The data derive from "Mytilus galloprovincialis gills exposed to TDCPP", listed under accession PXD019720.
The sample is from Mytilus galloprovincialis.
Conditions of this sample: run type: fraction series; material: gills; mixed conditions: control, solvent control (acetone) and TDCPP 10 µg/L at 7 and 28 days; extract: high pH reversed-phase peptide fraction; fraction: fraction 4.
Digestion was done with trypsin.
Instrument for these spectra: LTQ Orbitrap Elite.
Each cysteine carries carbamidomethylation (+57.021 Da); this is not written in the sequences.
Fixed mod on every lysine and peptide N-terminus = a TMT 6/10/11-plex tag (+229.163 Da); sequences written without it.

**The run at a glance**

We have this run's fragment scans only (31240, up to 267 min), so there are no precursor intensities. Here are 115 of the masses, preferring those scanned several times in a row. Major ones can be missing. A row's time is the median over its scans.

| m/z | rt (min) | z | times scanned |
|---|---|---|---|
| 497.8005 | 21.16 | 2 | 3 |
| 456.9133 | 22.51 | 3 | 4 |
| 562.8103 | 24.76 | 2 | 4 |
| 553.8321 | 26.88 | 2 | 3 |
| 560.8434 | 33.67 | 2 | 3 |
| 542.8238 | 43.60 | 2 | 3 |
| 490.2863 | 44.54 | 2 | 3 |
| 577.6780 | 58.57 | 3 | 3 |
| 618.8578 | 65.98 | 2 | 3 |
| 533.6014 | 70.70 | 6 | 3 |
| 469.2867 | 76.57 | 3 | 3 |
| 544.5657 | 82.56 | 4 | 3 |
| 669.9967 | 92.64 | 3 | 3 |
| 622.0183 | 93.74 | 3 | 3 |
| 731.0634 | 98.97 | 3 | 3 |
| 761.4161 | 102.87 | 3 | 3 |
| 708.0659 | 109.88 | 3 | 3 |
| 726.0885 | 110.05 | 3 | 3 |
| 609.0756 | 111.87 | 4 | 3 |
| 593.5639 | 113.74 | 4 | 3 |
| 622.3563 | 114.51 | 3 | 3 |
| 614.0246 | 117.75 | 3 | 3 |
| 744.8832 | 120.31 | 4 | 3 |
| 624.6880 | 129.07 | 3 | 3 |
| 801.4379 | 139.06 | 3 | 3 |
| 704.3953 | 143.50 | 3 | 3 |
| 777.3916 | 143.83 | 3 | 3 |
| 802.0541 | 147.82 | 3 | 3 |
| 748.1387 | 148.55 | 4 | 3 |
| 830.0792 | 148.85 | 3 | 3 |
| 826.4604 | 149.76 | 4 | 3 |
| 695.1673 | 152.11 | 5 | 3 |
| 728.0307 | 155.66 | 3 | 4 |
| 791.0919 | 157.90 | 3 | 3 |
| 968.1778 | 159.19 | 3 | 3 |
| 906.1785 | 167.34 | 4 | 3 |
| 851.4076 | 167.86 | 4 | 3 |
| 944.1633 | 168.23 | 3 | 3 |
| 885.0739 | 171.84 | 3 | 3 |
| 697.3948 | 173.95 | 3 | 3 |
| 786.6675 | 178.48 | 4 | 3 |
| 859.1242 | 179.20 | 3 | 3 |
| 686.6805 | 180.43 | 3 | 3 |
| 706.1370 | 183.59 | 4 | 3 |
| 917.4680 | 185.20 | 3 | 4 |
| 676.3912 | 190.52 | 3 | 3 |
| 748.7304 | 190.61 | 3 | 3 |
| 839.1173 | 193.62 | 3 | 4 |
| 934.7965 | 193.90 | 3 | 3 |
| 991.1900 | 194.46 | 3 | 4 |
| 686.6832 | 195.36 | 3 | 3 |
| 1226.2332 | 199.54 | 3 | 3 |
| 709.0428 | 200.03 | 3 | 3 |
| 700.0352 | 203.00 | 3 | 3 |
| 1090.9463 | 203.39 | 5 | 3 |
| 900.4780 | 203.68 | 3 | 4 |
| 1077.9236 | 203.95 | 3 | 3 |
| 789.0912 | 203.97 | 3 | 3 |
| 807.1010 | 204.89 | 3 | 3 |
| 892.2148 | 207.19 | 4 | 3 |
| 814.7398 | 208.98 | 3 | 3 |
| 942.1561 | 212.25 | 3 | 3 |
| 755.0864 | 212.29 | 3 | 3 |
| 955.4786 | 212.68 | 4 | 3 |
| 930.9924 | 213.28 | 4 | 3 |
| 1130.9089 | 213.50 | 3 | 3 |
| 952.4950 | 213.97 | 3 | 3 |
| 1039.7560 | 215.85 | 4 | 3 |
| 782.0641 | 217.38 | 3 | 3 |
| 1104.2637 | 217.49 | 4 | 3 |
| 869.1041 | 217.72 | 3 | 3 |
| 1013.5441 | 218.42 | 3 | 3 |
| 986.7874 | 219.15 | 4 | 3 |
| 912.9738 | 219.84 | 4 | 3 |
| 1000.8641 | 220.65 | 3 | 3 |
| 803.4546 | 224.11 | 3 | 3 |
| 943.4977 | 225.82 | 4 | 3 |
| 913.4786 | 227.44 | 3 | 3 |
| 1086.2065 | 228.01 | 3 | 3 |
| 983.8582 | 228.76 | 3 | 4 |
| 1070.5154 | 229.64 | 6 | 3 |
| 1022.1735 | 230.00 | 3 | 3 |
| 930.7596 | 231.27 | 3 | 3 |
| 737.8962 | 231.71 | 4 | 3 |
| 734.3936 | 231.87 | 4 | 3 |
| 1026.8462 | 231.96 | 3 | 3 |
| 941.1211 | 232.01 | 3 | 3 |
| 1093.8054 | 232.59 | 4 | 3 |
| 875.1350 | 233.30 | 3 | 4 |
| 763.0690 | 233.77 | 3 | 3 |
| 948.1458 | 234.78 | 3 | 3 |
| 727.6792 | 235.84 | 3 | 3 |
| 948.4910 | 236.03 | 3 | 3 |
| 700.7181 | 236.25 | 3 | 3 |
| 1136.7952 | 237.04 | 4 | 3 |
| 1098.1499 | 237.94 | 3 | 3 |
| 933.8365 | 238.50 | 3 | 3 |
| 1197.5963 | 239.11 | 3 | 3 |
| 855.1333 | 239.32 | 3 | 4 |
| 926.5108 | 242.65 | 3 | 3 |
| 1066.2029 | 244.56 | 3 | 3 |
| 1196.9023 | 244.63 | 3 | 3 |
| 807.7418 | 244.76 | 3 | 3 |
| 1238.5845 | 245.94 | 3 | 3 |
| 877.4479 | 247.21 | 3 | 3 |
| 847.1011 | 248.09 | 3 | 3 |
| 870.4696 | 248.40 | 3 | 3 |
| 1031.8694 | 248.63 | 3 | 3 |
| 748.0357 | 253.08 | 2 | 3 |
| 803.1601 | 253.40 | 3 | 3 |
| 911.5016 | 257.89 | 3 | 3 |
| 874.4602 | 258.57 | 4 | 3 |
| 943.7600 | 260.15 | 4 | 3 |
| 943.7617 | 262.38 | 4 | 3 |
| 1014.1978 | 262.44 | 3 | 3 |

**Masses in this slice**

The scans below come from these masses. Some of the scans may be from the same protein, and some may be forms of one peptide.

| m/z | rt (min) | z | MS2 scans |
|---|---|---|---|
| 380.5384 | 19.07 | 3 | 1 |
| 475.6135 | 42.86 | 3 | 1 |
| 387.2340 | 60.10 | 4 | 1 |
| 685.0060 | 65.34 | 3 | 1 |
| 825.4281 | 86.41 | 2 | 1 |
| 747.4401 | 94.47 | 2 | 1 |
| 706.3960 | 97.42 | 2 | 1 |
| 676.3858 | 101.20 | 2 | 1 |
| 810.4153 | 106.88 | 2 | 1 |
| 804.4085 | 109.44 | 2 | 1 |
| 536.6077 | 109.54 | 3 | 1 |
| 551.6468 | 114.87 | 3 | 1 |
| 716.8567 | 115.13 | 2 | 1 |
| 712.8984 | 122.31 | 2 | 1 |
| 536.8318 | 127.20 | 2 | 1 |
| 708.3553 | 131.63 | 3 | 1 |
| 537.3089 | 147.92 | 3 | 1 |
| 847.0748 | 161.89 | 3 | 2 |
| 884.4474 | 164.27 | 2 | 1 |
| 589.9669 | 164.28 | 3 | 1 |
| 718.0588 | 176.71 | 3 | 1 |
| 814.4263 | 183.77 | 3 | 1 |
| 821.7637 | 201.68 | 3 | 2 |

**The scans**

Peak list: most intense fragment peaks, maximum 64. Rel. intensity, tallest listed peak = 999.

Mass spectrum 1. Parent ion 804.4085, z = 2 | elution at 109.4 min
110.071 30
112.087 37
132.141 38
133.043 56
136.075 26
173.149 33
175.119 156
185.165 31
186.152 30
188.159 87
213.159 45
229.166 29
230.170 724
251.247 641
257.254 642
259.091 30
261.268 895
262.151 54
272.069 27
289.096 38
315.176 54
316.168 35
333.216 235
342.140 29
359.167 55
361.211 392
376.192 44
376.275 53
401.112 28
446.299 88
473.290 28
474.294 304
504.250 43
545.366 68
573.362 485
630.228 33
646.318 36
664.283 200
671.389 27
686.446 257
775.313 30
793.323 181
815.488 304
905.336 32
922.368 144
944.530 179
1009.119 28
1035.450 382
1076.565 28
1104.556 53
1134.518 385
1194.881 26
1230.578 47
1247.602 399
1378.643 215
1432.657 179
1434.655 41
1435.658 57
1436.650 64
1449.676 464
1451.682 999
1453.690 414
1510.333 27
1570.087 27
Identified fragments: y1 +R (175.119), y2 +S (262.151), y3 +N (376.192), y4 +Q (504.250), y5 +C (664.283), y6 +E (793.323), y7 +E (922.368), y8 +I (1035.450), y9 +V (1134.518), y10 +L (1247.602), b1 +M (361.211), b2 +L (474.294), b3 +V (573.362), b4 +I (686.446), b5 +E (815.488), b6 +E (944.530), b7 +C (1104.556), y3-17 (359.167), y6-18 (775.313), y7-17 (905.336), y10-17 (1230.578), a1 (333.216), a2 (446.299), a3 (545.366), a7 (1076.565), LV-28 internal (185.165), LV internal (213.159), EE internal (259.091), CQ internal (289.096), imm R-17 (112.087), imm C(cam) (133.043), whole tag (230.170)
Candidate peptides:
  MLVIEECQNSR 99%
Source protein: T-complex protein 1 subunit epsilon (MGAL_10B076912, A0A8B6BGH3)

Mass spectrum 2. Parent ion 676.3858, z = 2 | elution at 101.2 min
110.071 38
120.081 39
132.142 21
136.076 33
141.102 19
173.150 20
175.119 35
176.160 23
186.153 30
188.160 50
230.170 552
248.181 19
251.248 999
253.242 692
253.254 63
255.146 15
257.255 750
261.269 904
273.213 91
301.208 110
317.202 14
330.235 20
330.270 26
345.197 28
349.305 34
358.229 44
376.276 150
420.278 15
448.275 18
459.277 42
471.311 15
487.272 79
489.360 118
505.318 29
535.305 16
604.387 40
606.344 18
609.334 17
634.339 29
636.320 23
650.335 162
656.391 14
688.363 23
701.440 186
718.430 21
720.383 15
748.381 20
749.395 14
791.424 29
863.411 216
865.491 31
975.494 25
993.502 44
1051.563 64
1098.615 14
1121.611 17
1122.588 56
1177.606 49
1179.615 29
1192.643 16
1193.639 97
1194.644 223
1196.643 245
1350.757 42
Identified fragments: y1 +K (376.276), y2 +L (489.360), y3 +D (604.387), y4 +N (718.430), y5 +F (865.491), y7 +GE (1051.563), b1 +A (301.208), b2 +G (358.229), b3 +E (487.272), b4 +F (634.339), b5 +N (748.381), b6 +D (863.411), a1 (273.213), a2 (330.235), a3 (459.277), a4 (606.344), imm F (120.081), whole tag (230.170)
Candidate peptides:
  AGEFNDLK 99%
Source protein: 2,4-dienoyl-CoA reductase, mitochondrial (MGAL_10B013943, A0A8B6F3D1)

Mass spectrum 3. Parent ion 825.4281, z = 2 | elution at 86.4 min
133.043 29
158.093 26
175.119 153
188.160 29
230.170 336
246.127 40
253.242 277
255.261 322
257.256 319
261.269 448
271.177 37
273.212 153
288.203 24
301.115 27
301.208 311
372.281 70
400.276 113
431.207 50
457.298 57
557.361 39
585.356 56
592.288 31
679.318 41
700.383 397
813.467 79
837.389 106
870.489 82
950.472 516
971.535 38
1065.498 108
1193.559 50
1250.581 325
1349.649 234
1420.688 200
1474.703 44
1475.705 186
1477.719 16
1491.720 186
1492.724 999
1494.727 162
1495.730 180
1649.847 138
Identified fragments: y1 +R (175.119), y2 +L (288.203), y5 +GSC (592.288), y6 +S (679.318), y8 +GT (837.389), y9 +L (950.472), y10 +D (1065.498), y11 +Q (1193.559), y12 +G (1250.581), y13 +V (1349.649), b1 +A (301.208), b2 +V (400.276), b3 +G (457.298), b4 +Q (585.356), b5 +D (700.383), b6 +L (813.467), b7 +G (870.489), b8 +T (971.535), y1-17 (158.093), y2-17 (271.177), y3-17 (431.207), a1 (273.212), a2 (372.281), a4 (557.361), precursor (1649.847), GQD internal (301.115), imm C(cam) (133.043), whole tag (230.170)
Candidate peptides:
  AVGQDLGTSGSCLR 99%
Source protein: Collagen, type IV, alpha (MGAL_10B012425, A0A8B6CMT7)

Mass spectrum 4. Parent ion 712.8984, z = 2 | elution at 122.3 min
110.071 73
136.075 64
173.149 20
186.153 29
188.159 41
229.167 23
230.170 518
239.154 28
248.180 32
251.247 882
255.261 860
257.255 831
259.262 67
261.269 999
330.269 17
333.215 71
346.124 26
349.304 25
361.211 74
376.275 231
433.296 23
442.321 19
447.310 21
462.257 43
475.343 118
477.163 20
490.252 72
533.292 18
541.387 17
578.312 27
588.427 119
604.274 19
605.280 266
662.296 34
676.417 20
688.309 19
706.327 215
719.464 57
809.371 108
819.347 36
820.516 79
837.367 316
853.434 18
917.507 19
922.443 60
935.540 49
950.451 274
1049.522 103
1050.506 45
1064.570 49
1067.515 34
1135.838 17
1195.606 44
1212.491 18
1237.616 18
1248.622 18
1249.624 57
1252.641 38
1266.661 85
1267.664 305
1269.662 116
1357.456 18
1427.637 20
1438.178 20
Identified fragments: y1 +K (376.275), y2 +V (475.343), y3 +L (588.427), y4 +M (719.464), y5 +T (820.516), y6 +D (935.540), b1 +M (361.211), b2 +E (490.252), b3 +D (605.280), b4 +T (706.327), b5 +M (837.367), b6 +L (950.451), b7 +V (1049.522), a1 (333.215), a2 (462.257), a5 (809.371), EDT internal (346.124), EDTM internal (477.163), whole tag (230.170)
Candidate peptides:
  MEDTMLVK 99%
Source protein: T-complex protein 1 subunit epsilon (MGAL_10B076912, A0A8B6BGH3)

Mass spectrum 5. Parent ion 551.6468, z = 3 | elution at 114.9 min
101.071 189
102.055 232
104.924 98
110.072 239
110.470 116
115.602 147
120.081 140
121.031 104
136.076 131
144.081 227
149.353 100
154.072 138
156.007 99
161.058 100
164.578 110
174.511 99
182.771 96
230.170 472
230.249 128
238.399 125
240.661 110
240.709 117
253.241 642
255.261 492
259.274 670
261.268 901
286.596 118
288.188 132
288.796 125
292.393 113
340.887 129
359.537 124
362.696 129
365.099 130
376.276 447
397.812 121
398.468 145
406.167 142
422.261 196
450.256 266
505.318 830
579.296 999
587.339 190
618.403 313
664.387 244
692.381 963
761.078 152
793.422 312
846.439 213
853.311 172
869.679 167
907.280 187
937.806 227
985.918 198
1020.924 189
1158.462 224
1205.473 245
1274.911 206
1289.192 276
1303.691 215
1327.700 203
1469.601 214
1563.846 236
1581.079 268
Identified fragments: y1 +K (376.276), y2 +E (505.318), y3 +L (618.403), b2 +GY (450.256), b3 +E (579.296), b4 +L (692.381), b5 +T (793.422), a2 (422.261), a4 (664.387), imm Q (101.071), imm E (102.055), imm Y (136.076), whole tag (230.170)
Candidate peptides:
  GYELTNQLEK 99%
Source protein: 26S proteasome regulatory subunit RPN3 (MGAL_10B088474, A0A8B6GHX0)

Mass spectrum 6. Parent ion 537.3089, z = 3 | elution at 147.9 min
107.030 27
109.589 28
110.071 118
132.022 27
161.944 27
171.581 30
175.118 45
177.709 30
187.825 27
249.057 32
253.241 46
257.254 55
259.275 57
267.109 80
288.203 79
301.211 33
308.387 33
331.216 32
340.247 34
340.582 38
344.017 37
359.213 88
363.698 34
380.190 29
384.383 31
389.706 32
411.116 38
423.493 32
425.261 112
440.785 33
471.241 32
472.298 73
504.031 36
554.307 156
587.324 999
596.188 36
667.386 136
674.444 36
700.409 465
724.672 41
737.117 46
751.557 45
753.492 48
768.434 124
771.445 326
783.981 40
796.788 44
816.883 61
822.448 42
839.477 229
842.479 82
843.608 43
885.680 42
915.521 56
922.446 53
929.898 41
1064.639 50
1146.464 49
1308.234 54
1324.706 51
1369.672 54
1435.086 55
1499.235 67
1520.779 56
Identified fragments: y1 +R (175.118), y2 +I (288.203), y3 +H (425.261), y4 +E (554.307), y5 +L (667.386), y6 +T (768.434), y7 +A (839.477), b1 +E (359.213), b2 +I (472.298), b3 +D (587.324), b4 +I (700.409), b5 +A (771.445), b6 +A (842.479), y7-17 (822.448), a1 (331.216), EH internal (267.109), LEH internal (380.190), imm H (110.071)
Candidate peptides:
  EIDIAATLEHIR 99%
Source protein: Receptor-type tyrosine-protein phosphatase N (MGAL_10B006503, A0A8B6FWD8)

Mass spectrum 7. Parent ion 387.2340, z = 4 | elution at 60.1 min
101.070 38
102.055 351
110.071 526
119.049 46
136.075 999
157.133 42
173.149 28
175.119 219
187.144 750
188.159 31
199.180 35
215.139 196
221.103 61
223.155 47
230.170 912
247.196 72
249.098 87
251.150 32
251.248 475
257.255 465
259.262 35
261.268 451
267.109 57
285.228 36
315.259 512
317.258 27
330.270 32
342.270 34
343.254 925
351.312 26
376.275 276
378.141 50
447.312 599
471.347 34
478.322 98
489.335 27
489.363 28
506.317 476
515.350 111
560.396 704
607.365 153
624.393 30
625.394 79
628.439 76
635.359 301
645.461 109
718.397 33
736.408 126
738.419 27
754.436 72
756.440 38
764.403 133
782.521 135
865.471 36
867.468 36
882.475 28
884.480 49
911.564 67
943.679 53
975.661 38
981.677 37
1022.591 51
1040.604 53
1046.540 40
Identified fragments: y1 +R (175.119), y3 +LK (645.461), y4 +H (782.521), y5 +E (911.564), y6 +E (1040.604), b1 +I (343.254), b2 +Y (506.317), b3 +E (635.359), b4 +E (764.403), y2-17 (515.350), y3-17 (628.439), y6-18 (1022.591), a1 (315.259), a2 (478.322), a3 (607.365), a4 (736.408), HL-28 internal (223.155), EH-18 internal (249.098), HL internal (251.150), EH internal (267.109), LK internal (471.347), imm E (102.055), imm H (110.071), imm Y (136.075), whole tag (230.170)
Candidate peptides:
  IYEEHLKR 99%
Source protein: Enhancer of rudimentary homolog (MGAL_10B045026, A0A8B6H636)

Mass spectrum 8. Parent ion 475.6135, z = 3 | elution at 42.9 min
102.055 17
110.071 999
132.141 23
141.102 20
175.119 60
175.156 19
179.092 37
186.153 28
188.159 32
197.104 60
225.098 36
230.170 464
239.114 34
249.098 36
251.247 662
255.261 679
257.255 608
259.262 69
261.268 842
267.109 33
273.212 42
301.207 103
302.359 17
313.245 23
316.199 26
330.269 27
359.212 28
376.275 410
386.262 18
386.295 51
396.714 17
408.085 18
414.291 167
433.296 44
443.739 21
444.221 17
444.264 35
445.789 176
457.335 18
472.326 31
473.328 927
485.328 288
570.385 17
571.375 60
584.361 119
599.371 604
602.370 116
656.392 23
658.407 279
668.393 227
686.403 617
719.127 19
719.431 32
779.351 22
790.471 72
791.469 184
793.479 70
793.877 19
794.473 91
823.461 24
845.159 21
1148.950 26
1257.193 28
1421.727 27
Identified fragments: y1 +K (376.275), y2 +P (473.328), y3 +E (602.370), b1 +A (301.207), b2 +L (414.291), b3 +A (485.328), b4 +N (599.371), b5 +S (686.403), b6 +H (823.461), y3-18 (584.361), b5-18 (668.393), a1 (273.212), a2 (386.295), a3 (457.335), a4 (571.375), a5 (658.407), SH-28 internal (197.104), SH internal (225.098), HE-28 internal (239.114), HE-18 internal (249.098), HE internal (267.109), imm E (102.055), imm H (110.071), whole tag (230.170)
Candidate peptides:
  ALANSHEPK 99%
Source protein: 5'-AMP-activated protein kinase, regulatory gamma subunit (MGAL_10B048666, A0A8B6HE16)

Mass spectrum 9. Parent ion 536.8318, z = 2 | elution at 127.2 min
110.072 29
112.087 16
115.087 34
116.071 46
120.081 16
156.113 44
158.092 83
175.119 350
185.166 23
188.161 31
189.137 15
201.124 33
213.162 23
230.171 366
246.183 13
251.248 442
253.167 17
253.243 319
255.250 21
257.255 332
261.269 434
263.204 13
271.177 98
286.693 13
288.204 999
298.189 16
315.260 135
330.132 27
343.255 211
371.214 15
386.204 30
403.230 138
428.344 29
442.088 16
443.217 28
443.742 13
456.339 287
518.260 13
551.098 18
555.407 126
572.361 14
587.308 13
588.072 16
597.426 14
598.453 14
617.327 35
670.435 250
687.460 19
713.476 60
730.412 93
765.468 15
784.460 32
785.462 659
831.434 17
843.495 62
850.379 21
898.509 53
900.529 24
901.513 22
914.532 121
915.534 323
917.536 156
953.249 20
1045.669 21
Identified fragments: y1 +R (175.119), y2 +L (288.204), y3 +D (403.230), y4 +D (518.260), y5 +V (617.327), y6 +L (730.412), b1 +L (343.255), b2 +L (456.339), b3 +V (555.407), b4 +D (670.435), b5 +D (785.462), y1-17 (158.092), y2-17 (271.177), y3-17 (386.204), a1 (315.260), a2 (428.344), LV-28 internal (185.166), LV internal (213.162), VDD internal (330.132), LVDD internal (443.217), imm R-17 (112.087), whole tag (230.171)
Candidate peptides:
  LLVDDLR 98%
Source protein: Protein farnesyltransferase/geranylgeranyltransferase type-1 subunit alpha (MGAL_10B015334, A0A8B6D1H1)

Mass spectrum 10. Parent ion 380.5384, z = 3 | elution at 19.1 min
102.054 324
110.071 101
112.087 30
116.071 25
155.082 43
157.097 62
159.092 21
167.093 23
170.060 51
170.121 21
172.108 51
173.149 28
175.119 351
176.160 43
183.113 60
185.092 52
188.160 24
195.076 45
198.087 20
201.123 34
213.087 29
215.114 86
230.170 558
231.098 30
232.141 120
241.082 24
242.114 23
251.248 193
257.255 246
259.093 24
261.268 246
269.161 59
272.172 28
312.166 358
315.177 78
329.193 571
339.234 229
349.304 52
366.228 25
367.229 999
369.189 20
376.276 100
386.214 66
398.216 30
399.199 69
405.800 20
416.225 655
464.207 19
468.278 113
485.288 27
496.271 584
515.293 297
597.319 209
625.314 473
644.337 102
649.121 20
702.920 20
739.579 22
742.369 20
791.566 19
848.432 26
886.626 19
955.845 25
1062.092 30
Identified fragments: y1 +R (175.119), y2 +G (232.141), y3 +P (329.193), y4 +S (416.225), y5 +V (515.293), y6 +E (644.337), b1 +H (367.229), b2 +E (496.271), b3 +E (625.314), y2-17 (215.114), y3-17 (312.166), y4-18 (398.216), y4-17 (399.199), a1 (339.234), a2 (468.278), a3 (597.319), PG internal (155.082), SP-28 internal (157.097), SP internal (185.092), EE-28 internal (231.098), EE-18 internal (241.082), SPG internal (242.114), EE internal (259.093), imm E (102.054), imm H (110.071), imm R-17 (112.087), whole tag (230.170)
Candidate peptides:
  HEEVSPGR 99%
Source protein: SHSP domain-containing protein (MGAL_10B047639, A0A8B6BF70)

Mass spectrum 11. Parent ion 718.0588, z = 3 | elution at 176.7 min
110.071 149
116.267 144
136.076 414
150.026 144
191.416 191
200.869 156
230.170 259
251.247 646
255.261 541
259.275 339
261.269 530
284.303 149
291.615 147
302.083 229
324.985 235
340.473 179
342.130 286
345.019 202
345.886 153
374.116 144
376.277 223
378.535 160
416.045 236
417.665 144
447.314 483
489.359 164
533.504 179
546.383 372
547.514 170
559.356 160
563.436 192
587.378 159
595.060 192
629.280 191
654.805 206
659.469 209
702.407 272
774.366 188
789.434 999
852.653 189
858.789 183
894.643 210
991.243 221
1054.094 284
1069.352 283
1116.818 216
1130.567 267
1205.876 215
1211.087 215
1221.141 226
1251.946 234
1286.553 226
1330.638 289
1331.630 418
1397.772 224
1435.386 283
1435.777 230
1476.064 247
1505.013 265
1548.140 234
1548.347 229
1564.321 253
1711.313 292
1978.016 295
Identified fragments: y1 +K (376.277), y2 +A (447.314), y3 +V (546.383), y4 +I (659.469), b3 +LML (587.378), b4 +D (702.407), b5 +S (789.434), b8 +PED (1130.567), b10 +AE (1330.638), PED internal (342.130), imm Y (136.076), whole tag (230.170), b10 isotope (1331.630)
Candidate peptides:
  LMLDSPEDAEYIVAK 99%
Source protein: 26S proteasome regulatory subunit RPN3 (MGAL_10B088474, A0A8B6GHX0)

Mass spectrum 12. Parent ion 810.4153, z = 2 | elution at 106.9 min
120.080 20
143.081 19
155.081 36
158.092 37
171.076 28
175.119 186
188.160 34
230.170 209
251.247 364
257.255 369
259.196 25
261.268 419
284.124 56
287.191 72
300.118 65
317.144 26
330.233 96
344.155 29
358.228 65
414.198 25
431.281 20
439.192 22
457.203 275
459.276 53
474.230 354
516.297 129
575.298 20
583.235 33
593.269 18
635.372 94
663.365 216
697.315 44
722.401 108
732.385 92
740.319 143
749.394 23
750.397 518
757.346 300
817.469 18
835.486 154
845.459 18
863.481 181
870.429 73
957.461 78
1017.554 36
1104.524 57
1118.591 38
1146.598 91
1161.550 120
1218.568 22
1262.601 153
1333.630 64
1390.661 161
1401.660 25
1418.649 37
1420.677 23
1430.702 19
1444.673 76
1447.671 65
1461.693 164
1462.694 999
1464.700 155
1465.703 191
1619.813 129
Identified fragments: y1 +R (175.119), y4 +P[+15.9949]GE (474.230), y7 +PGE (757.346), y8 +I (870.429), y9 +S (957.461), y10 +F (1104.524), y11 +G (1161.550), y12 +T (1262.601), y13 +A (1333.630), b1 +G (287.191), b2 +A (358.228), b3 +T (459.276), b4 +G (516.297), b5 +F (663.365), b6 +S (750.397), b7 +I (863.481), b9 +PG (1017.554), b10 +E (1146.598), y1-17 (158.092), y3-17 (344.155), y4-17 (457.203), y7-17 (740.319), b6-18 (732.385), a1 (259.196), a2 (330.233), a3 (431.281), a5 (635.372), a6 (722.401), a7 (835.486), precursor (1619.813), P[+15.9949]G-28 internal (143.081), PG internal (155.081), P[+15.9949]G internal (171.076), PGE internal (284.124), GEP[+15.9949] internal (300.118), PGEP[+15.9949]GE internal (583.235), imm F (120.080), whole tag (230.170)
Candidate peptides:
  GATGFSIPGEP[+15.9949]GER 75%
Source protein: Collagen, type IV, alpha (MGAL_10B012425, A0A8B6CMT7), if the peptide is right

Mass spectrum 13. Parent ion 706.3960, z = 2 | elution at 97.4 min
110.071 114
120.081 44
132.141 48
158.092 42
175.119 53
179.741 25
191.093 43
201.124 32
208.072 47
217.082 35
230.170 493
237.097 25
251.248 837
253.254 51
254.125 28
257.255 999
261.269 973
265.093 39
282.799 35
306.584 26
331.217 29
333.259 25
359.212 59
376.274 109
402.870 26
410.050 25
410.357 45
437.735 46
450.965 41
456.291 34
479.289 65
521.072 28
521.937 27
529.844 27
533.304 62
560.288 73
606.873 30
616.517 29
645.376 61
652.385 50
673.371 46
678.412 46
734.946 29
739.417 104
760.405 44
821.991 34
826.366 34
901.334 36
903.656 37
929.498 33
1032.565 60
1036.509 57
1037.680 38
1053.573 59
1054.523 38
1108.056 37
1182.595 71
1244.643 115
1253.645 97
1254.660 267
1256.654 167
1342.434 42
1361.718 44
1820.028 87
Identified fragments: y1 +K (376.274), y3 +FE (652.385), y4 +S (739.417), y7 +SNI (1053.573), b1 +E (359.212), b3 +SN (560.288), b4 +I (673.371), b5 +S (760.405), b7 +FE (1036.509), a1 (331.217), a4 (645.376), imm F (120.081), whole tag (230.170)
Candidate peptides:
  ESNISFEK 90%
Source protein: Eukaryotic translation initiation factor 3 subunit H (MGAL_10B032148, A0A8B6CXE3)

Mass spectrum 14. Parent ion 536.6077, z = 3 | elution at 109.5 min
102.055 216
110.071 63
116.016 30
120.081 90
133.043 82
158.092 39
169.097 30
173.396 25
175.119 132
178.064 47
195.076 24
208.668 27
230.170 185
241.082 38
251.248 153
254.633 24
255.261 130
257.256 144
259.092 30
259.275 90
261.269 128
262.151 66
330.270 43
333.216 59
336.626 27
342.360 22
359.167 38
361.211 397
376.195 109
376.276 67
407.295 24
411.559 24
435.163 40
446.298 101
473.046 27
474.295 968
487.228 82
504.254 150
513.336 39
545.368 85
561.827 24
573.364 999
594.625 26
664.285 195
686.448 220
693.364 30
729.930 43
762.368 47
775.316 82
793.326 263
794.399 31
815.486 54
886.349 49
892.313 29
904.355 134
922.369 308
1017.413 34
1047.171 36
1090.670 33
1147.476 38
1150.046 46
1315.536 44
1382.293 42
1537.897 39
The same neutral mass as scan 1, at another charge and at about the same time. Recurring here: scan 1's b5, y1, y2, y3, y4, y5, y6 and y7.
Identified fragments: y1 +R (175.119), y2 +S (262.151), y3 +N (376.195), y4 +Q (504.254), y5 +C (664.285), y6 +E (793.326), y7 +E (922.369), b1 +M (361.211), b2 +L (474.295), b3 +V (573.364), b4 +I (686.448), b5 +E (815.486), y1-17 (158.092), y3-17 (359.167), y4-17 (487.228), y6-18 (775.316), y7-18 (904.355), a1 (333.216), a2 (446.298), a3 (545.368), EE-18 internal (241.082), EE internal (259.092), imm E (102.055), imm C(cam) (133.043), whole tag (230.170)
Candidate peptides:
  MLVIEECQNSR 99%
Source protein: T-complex protein 1 subunit epsilon (MGAL_10B076912, A0A8B6BGH3)

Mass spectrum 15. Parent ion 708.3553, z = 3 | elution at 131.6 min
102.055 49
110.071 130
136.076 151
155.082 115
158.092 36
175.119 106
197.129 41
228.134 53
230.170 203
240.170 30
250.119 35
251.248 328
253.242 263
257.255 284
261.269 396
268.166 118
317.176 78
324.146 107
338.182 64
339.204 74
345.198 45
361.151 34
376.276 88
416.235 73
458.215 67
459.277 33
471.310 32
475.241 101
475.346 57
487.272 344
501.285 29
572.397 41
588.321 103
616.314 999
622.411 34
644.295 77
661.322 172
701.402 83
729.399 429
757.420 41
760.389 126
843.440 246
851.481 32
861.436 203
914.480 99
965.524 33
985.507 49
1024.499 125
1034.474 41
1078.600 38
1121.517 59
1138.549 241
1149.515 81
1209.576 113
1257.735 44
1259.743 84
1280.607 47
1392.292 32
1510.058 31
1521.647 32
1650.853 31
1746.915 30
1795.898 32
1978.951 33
Identified fragments: y1 +R (175.119), y2 +Y (338.182), y3 +H (475.241), y4 +W (661.322), y5 +V (760.389), y6 +T (861.436), y7 +Y (1024.499), y8 +N (1138.549), y9 +A (1209.576), y10 +A (1280.607), b1 +D (345.198), b2 +A (416.235), b3 +A (487.272), b4 +E (616.314), b5 +L (729.399), b6 +N (843.440), b7 +A (914.480), b8 +A (985.507), y1-17 (158.092), y3-17 (458.215), y4-17 (644.295), y8-17 (1121.517), a3 (459.277), a4 (588.321), a5 (701.402), LN internal (228.134), WH internal (324.146), imm E (102.055), imm H (110.071), imm Y (136.076), whole tag (230.170)
Candidate peptides:
  DAAELNAANYTVWHYR 99%
Source protein: Protein farnesyltransferase/geranylgeranyltransferase type-1 subunit alpha (MGAL_10B015334, A0A8B6D1H1)

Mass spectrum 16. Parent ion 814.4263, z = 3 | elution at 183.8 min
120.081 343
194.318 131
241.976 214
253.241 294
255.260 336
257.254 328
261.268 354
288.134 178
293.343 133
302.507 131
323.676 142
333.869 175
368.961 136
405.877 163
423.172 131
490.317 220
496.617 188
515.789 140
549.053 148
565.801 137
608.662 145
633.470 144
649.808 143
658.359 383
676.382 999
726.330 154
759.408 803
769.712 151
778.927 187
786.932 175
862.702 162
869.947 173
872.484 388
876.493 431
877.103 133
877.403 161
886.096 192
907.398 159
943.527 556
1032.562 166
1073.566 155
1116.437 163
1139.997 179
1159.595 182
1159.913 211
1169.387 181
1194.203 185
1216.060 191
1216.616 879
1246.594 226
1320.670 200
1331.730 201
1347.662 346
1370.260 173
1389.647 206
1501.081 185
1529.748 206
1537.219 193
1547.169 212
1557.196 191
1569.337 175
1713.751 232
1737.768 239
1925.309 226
Identified fragments: y2 +NK (490.317), y4 +GE (676.382), y6 +SI (876.493), b4 (658.359), b5 +T (759.408), b6 +L (872.484), b7 +A (943.527), b9 +TD (1159.595), b10 +G (1216.616), b11 +M (1347.662), imm F (120.081)
Candidate peptides:
  GIEETLATDGMFASIGENK 99%
Source protein: Phosphoinositide phospholipase C (MGAL_10B037915, A0A8B6FRA2)

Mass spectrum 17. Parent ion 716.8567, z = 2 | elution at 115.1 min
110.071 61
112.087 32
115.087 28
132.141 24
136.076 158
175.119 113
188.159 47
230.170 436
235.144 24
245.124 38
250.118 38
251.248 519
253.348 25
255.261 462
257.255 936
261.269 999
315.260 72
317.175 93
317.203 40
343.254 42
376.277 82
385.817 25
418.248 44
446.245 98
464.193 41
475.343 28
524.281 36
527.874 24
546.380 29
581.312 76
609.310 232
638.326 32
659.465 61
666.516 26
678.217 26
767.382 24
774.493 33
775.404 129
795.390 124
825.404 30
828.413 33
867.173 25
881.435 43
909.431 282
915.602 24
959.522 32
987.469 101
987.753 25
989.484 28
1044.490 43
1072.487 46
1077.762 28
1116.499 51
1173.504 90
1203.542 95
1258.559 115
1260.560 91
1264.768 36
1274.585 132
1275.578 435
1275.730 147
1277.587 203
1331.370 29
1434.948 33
Identified fragments: y1 +R (175.119), y4 +YVS (524.281), y5 +N (638.326), y7 +YW (987.469), b1 +S (317.203), b2 +E (446.245), b3 +Y (609.310), b4 +W (795.390), b5 +N (909.431), b6 +Y (1072.487), y2-17 (245.124), a2 (418.248), a3 (581.312), a5 (881.435), imm R-17 (112.087), imm Y (136.076), whole tag (230.170)
Candidate peptides:
  SEYWNYVSR 99%
Source protein: Protein farnesyltransferase/geranylgeranyltransferase type-1 subunit alpha (MGAL_10B015334, A0A8B6D1H1)

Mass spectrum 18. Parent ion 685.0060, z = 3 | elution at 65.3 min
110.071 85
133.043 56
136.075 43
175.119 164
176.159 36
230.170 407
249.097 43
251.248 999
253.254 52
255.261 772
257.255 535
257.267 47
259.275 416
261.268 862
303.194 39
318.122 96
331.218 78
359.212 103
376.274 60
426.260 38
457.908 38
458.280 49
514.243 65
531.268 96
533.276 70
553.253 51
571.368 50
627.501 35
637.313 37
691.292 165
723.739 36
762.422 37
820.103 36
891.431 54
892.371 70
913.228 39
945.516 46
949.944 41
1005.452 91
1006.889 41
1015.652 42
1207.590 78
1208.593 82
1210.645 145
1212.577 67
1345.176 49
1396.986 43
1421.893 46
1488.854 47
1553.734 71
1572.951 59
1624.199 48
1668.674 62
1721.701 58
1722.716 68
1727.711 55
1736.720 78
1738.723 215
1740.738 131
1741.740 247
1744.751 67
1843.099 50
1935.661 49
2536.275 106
Identified fragments: y1 +R (175.119), y4 +PVC (531.268), y7 +SNC (892.371), y8 +L (1005.452), b1 +E (359.212), b4 +CGD (691.292), y2-17 (318.122), y4-17 (514.243), a1 (331.218), imm C(cam) (133.043), whole tag (230.170)
Candidate peptides:
  ECGDKLSNCPVCR 90%
Source protein: Baculoviral IAP repeat-containing protein 7/8 (MGAL_10B075667, A0A8B6HNS7)

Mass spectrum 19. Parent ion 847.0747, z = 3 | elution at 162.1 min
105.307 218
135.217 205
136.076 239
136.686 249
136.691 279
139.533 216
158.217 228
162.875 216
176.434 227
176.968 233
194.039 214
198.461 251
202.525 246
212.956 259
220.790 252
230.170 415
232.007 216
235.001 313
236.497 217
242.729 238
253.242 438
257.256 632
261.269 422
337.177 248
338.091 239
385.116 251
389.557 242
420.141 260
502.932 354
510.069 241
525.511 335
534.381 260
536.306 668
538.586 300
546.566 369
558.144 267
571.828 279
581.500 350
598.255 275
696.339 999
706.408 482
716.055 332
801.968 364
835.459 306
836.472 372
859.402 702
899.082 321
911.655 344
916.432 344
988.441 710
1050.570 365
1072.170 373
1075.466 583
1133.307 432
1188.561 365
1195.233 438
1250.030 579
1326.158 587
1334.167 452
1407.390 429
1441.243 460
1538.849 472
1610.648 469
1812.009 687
Identified fragments: y2 +CK (536.306), y4 +GI (706.408), y5 +E (835.459), b4 (696.339), b5 +Y (859.402), b6 +E (988.441), b7 +S (1075.466), b8 +L (1188.561), imm Y (136.076), whole tag (230.170)
Candidate peptides:
  TYSDYESLNECLEGICK 99%
Source protein: Enhancer of rudimentary homolog (MGAL_10B045026, A0A8B6H636)

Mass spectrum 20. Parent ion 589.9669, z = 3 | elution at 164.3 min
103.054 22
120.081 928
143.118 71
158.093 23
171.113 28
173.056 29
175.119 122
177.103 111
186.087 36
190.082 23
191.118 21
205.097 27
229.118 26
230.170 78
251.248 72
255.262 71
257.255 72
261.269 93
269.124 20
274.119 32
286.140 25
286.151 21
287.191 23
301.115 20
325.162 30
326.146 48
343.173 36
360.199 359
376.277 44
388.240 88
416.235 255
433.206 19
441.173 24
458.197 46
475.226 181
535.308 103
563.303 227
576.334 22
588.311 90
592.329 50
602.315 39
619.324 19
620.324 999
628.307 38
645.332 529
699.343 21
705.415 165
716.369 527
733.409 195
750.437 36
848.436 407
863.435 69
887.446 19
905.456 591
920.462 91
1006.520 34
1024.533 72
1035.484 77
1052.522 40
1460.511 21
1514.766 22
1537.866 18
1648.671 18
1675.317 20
Identified fragments: y1 +R (175.119), y3 +GQ (360.199), y4 +D (475.226), y5 +L (588.311), y6 +G (645.332), y7 +A (716.369), y8 +F (863.435), y9 +G (920.462), y10 +D (1035.484), b1 +G (287.191), b2 +E (416.235), b3 +F (563.303), b4 +G (620.324), b5 +L (733.409), b6 +D (848.436), b7 +G (905.456), b8 +F (1052.522), y1-17 (158.093), y2-17 (286.151), y3-17 (343.173), y4-17 (458.197), y6-17 (628.307), y7-17 (699.343), b4-18 (602.315), b7-18 (887.446), a2 (388.240), a3 (535.308), a4 (592.329), a5 (705.415), a8 (1024.533), GL-28 internal (143.118), GL internal (171.113), DG internal (173.056), FG-28 internal (177.103), GQ internal (186.087), FG internal (205.097), LD internal (229.118), GLD internal (286.140), DGQ internal (301.115), FGLD internal (433.206), imm F (120.081), whole tag (230.170)
Candidate peptides:
  GEFGLDGFAGLDGQR 99%
Source protein: Collagen, type IV, alpha (MGAL_10B012425, A0A8B6CMT7)

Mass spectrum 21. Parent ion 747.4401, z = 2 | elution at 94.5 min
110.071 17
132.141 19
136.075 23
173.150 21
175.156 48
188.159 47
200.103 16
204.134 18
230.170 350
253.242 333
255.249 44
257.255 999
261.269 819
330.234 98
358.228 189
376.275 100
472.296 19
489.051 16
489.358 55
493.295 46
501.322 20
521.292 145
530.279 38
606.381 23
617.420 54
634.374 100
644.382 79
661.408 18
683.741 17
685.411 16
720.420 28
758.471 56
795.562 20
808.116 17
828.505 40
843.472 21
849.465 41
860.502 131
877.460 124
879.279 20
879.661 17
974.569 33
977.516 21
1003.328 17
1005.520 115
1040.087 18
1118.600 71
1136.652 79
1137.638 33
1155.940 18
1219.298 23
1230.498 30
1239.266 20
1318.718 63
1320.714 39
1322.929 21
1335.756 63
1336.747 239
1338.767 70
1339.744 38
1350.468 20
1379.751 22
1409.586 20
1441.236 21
Identified fragments: y1 +K (376.275), y2 +I (489.358), y3 +Q (617.420), y5 +NE (860.502), y7 +YI (1136.652), b1 +Q (358.228), b2 +Y (521.292), b3 +I (634.374), b5 +NE (877.460), b6 +Q (1005.520), b7 +I (1118.600), y5-17 (843.472), a1 (330.234), a2 (493.295), a3 (606.381), a5 (849.465), imm Y (136.075), whole tag (230.170)
Candidate peptides:
  QYINEQIK 99%
Source protein: H-type lectin domain-containing protein (MGAL_10B056336, A0A8B6BIQ7)

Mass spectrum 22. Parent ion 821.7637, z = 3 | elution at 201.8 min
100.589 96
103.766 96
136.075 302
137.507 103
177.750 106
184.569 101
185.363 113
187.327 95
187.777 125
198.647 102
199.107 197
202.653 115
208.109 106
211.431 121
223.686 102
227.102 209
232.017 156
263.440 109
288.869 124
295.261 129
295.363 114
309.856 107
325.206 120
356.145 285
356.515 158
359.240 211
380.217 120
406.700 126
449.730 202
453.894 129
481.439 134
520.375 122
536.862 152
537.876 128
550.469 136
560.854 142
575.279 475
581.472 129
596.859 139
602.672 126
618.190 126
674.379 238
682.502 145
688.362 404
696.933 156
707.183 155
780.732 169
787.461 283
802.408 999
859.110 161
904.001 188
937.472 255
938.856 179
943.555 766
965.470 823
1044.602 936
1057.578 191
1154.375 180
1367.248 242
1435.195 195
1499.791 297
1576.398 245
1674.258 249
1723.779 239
Identified fragments: y3 +AIR (359.240), y6 +LSD (674.379), y7 +L (787.461), y9 +GV (943.555), y10 +T (1044.602), b3 +GCQ (575.279), b4 +L (688.362), b5 +N (802.408), b6 +Y (965.470), a6 (937.472), PEE internal (356.145), imm Y (136.075)
Candidate peptides:
  GCQLNYPEEVTGVLLSDAIR 90%
Source protein: Cysteine dioxygenase (MGAL_10B022145, A0A8B6HPZ2)

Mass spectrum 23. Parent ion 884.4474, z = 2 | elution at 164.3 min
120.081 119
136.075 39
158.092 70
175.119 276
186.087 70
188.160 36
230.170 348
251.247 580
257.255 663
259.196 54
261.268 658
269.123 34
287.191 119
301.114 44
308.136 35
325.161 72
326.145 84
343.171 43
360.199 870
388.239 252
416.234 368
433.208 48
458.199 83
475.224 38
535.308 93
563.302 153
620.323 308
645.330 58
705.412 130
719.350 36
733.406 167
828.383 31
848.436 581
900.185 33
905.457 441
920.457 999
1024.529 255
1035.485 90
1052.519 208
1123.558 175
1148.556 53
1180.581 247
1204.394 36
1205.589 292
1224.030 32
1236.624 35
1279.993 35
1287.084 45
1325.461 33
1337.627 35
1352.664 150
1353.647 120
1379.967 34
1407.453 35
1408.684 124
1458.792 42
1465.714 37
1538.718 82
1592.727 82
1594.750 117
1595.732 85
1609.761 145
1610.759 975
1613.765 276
The same neutral mass as scan 20, at another charge and at about the same time. Recurring here: that scan's b7, b8, y1, y3, y4, y6, y9 and y10.
Identified fragments: y1 +R (175.119), y3 +GQ (360.199), y4 +D (475.224), y6 +GL (645.330), y9 +GFA (920.457), y10 +D (1035.485), y11 +L (1148.556), y12 +G (1205.589), y13 +F (1352.664), b1 +G (287.191), b2 +E (416.234), b3 +F (563.302), b4 +G (620.323), b5 +L (733.406), b6 +D (848.436), b7 +G (905.457), b8 +F (1052.519), b9 +A (1123.558), b10 +G (1180.581), b12 +LD (1408.684), b13 +G (1465.714), y1-17 (158.092), y3-17 (343.171), y4-17 (458.199), a1 (259.196), a2 (388.239), a3 (535.308), a5 (705.412), a8 (1024.529), GQ internal (186.087), DGQ internal (301.114), FGLD internal (433.208), imm F (120.081), whole tag (230.170)
Candidate peptides:
  GEFGLDGFAGLDGQR 99%
Source protein: Collagen, type IV, alpha (MGAL_10B012425, A0A8B6CMT7)

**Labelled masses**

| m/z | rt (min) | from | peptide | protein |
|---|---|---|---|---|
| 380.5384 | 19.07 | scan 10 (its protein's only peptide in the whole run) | HEEVSPGR | SHSP domain-containing protein (A0A8B6BF70) (rests on one peptide) |
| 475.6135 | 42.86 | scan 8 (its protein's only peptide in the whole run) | ALANSHEPK | 5'-AMP-activated protein kinase, regulatory gamma subunit (A0A8B6HE16) (rests on one peptide) |
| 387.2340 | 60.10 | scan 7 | IYEEHLKR | Enhancer of rudimentary homolog (A0A8B6H636) |
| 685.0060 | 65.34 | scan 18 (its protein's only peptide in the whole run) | ECGDKLSNCPVCR | Baculoviral IAP repeat-containing protein 7/8 (A0A8B6HNS7) (rests on one peptide) |
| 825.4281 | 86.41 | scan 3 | AVGQDLGTSGSCLR | Collagen, type IV, alpha (A0A8B6CMT7) |
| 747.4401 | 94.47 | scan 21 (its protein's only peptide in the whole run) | QYINEQIK | H-type lectin domain-containing protein (A0A8B6BIQ7) (rests on one peptide) |
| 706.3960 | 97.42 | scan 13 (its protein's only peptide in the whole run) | ESNISFEK | Eukaryotic translation initiation factor 3 subunit H (A0A8B6CXE3) (rests on one peptide) |
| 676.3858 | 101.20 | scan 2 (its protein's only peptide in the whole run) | AGEFNDLK | 2,4-dienoyl-CoA reductase, mitochondrial (A0A8B6F3D1) (rests on one peptide) |
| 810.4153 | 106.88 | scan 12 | GATGFSIPGEP[+15.9949]GER (uncertain) | Collagen, type IV, alpha (A0A8B6CMT7), if the peptide is right |
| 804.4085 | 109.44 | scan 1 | MLVIEECQNSR | T-complex protein 1 subunit epsilon (A0A8B6BGH3) |
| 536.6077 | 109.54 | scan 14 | MLVIEECQNSR | T-complex protein 1 subunit epsilon (A0A8B6BGH3) |
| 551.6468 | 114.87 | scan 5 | GYELTNQLEK | 26S proteasome regulatory subunit RPN3 (A0A8B6GHX0) |
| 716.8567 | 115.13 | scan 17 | SEYWNYVSR | Protein farnesyltransferase/geranylgeranyltransferase type-1 subunit alpha (A0A8B6D1H1) |
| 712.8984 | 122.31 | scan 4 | MEDTMLVK | T-complex protein 1 subunit epsilon (A0A8B6BGH3) |
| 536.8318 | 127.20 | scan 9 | LLVDDLR | Protein farnesyltransferase/geranylgeranyltransferase type-1 subunit alpha (A0A8B6D1H1) |
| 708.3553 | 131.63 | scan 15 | DAAELNAANYTVWHYR | Protein farnesyltransferase/geranylgeranyltransferase type-1 subunit alpha (A0A8B6D1H1) |
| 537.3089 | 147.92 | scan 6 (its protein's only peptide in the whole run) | EIDIAATLEHIR | Receptor-type tyrosine-protein phosphatase N (A0A8B6FWD8) (rests on one peptide) |
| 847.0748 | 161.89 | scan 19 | TYSDYESLNECLEGICK | Enhancer of rudimentary homolog (A0A8B6H636) |
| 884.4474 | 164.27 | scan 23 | GEFGLDGFAGLDGQR | Collagen, type IV, alpha (A0A8B6CMT7) |
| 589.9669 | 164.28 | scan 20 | GEFGLDGFAGLDGQR | Collagen, type IV, alpha (A0A8B6CMT7) |
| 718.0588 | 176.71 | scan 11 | LMLDSPEDAEYIVAK | 26S proteasome regulatory subunit RPN3 (A0A8B6GHX0) |
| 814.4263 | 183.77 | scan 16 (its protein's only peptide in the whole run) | GIEETLATDGMFASIGENK | Phosphoinositide phospholipase C (A0A8B6FRA2) (rests on one peptide) |
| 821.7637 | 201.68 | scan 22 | GCQLNYPEEVTGVLLSDAIR | Cysteine dioxygenase (A0A8B6HPZ2) |

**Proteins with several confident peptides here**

- Scans 1, 4 and 14: 2 peptides of T-complex protein 1 subunit epsilon (MGAL_10B076912, A0A8B6BGH3). These scans cover residues 219-226 and 371-381 of its 541 residues.
- Scans 3, 20 and 23: 2 peptides of Collagen, type IV, alpha (MGAL_10B012425, A0A8B6CMT7). These scans cover residues 1128-1142 and 1547-1560 of its 1734 residues. Scan 12 may belong here too.
- Scans 5 and 11: 2 peptides of 26S proteasome regulatory subunit RPN3 (MGAL_10B088474, A0A8B6GHX0). These scans cover residues 212-221 and 432-446 of its 540 residues.
- Scans 7 and 19: 2 peptides of Enhancer of rudimentary homolog (MGAL_10B045026, A0A8B6H636). These scans cover residues 18-42 of its 101 residues.
- Scans 9, 15 and 17: 3 peptides of Protein farnesyltransferase/geranylgeranyltransferase type-1 subunit alpha (MGAL_10B015334, A0A8B6D1H1). These scans cover residues 72-87, 176-182 and 303-311 of its 331 residues.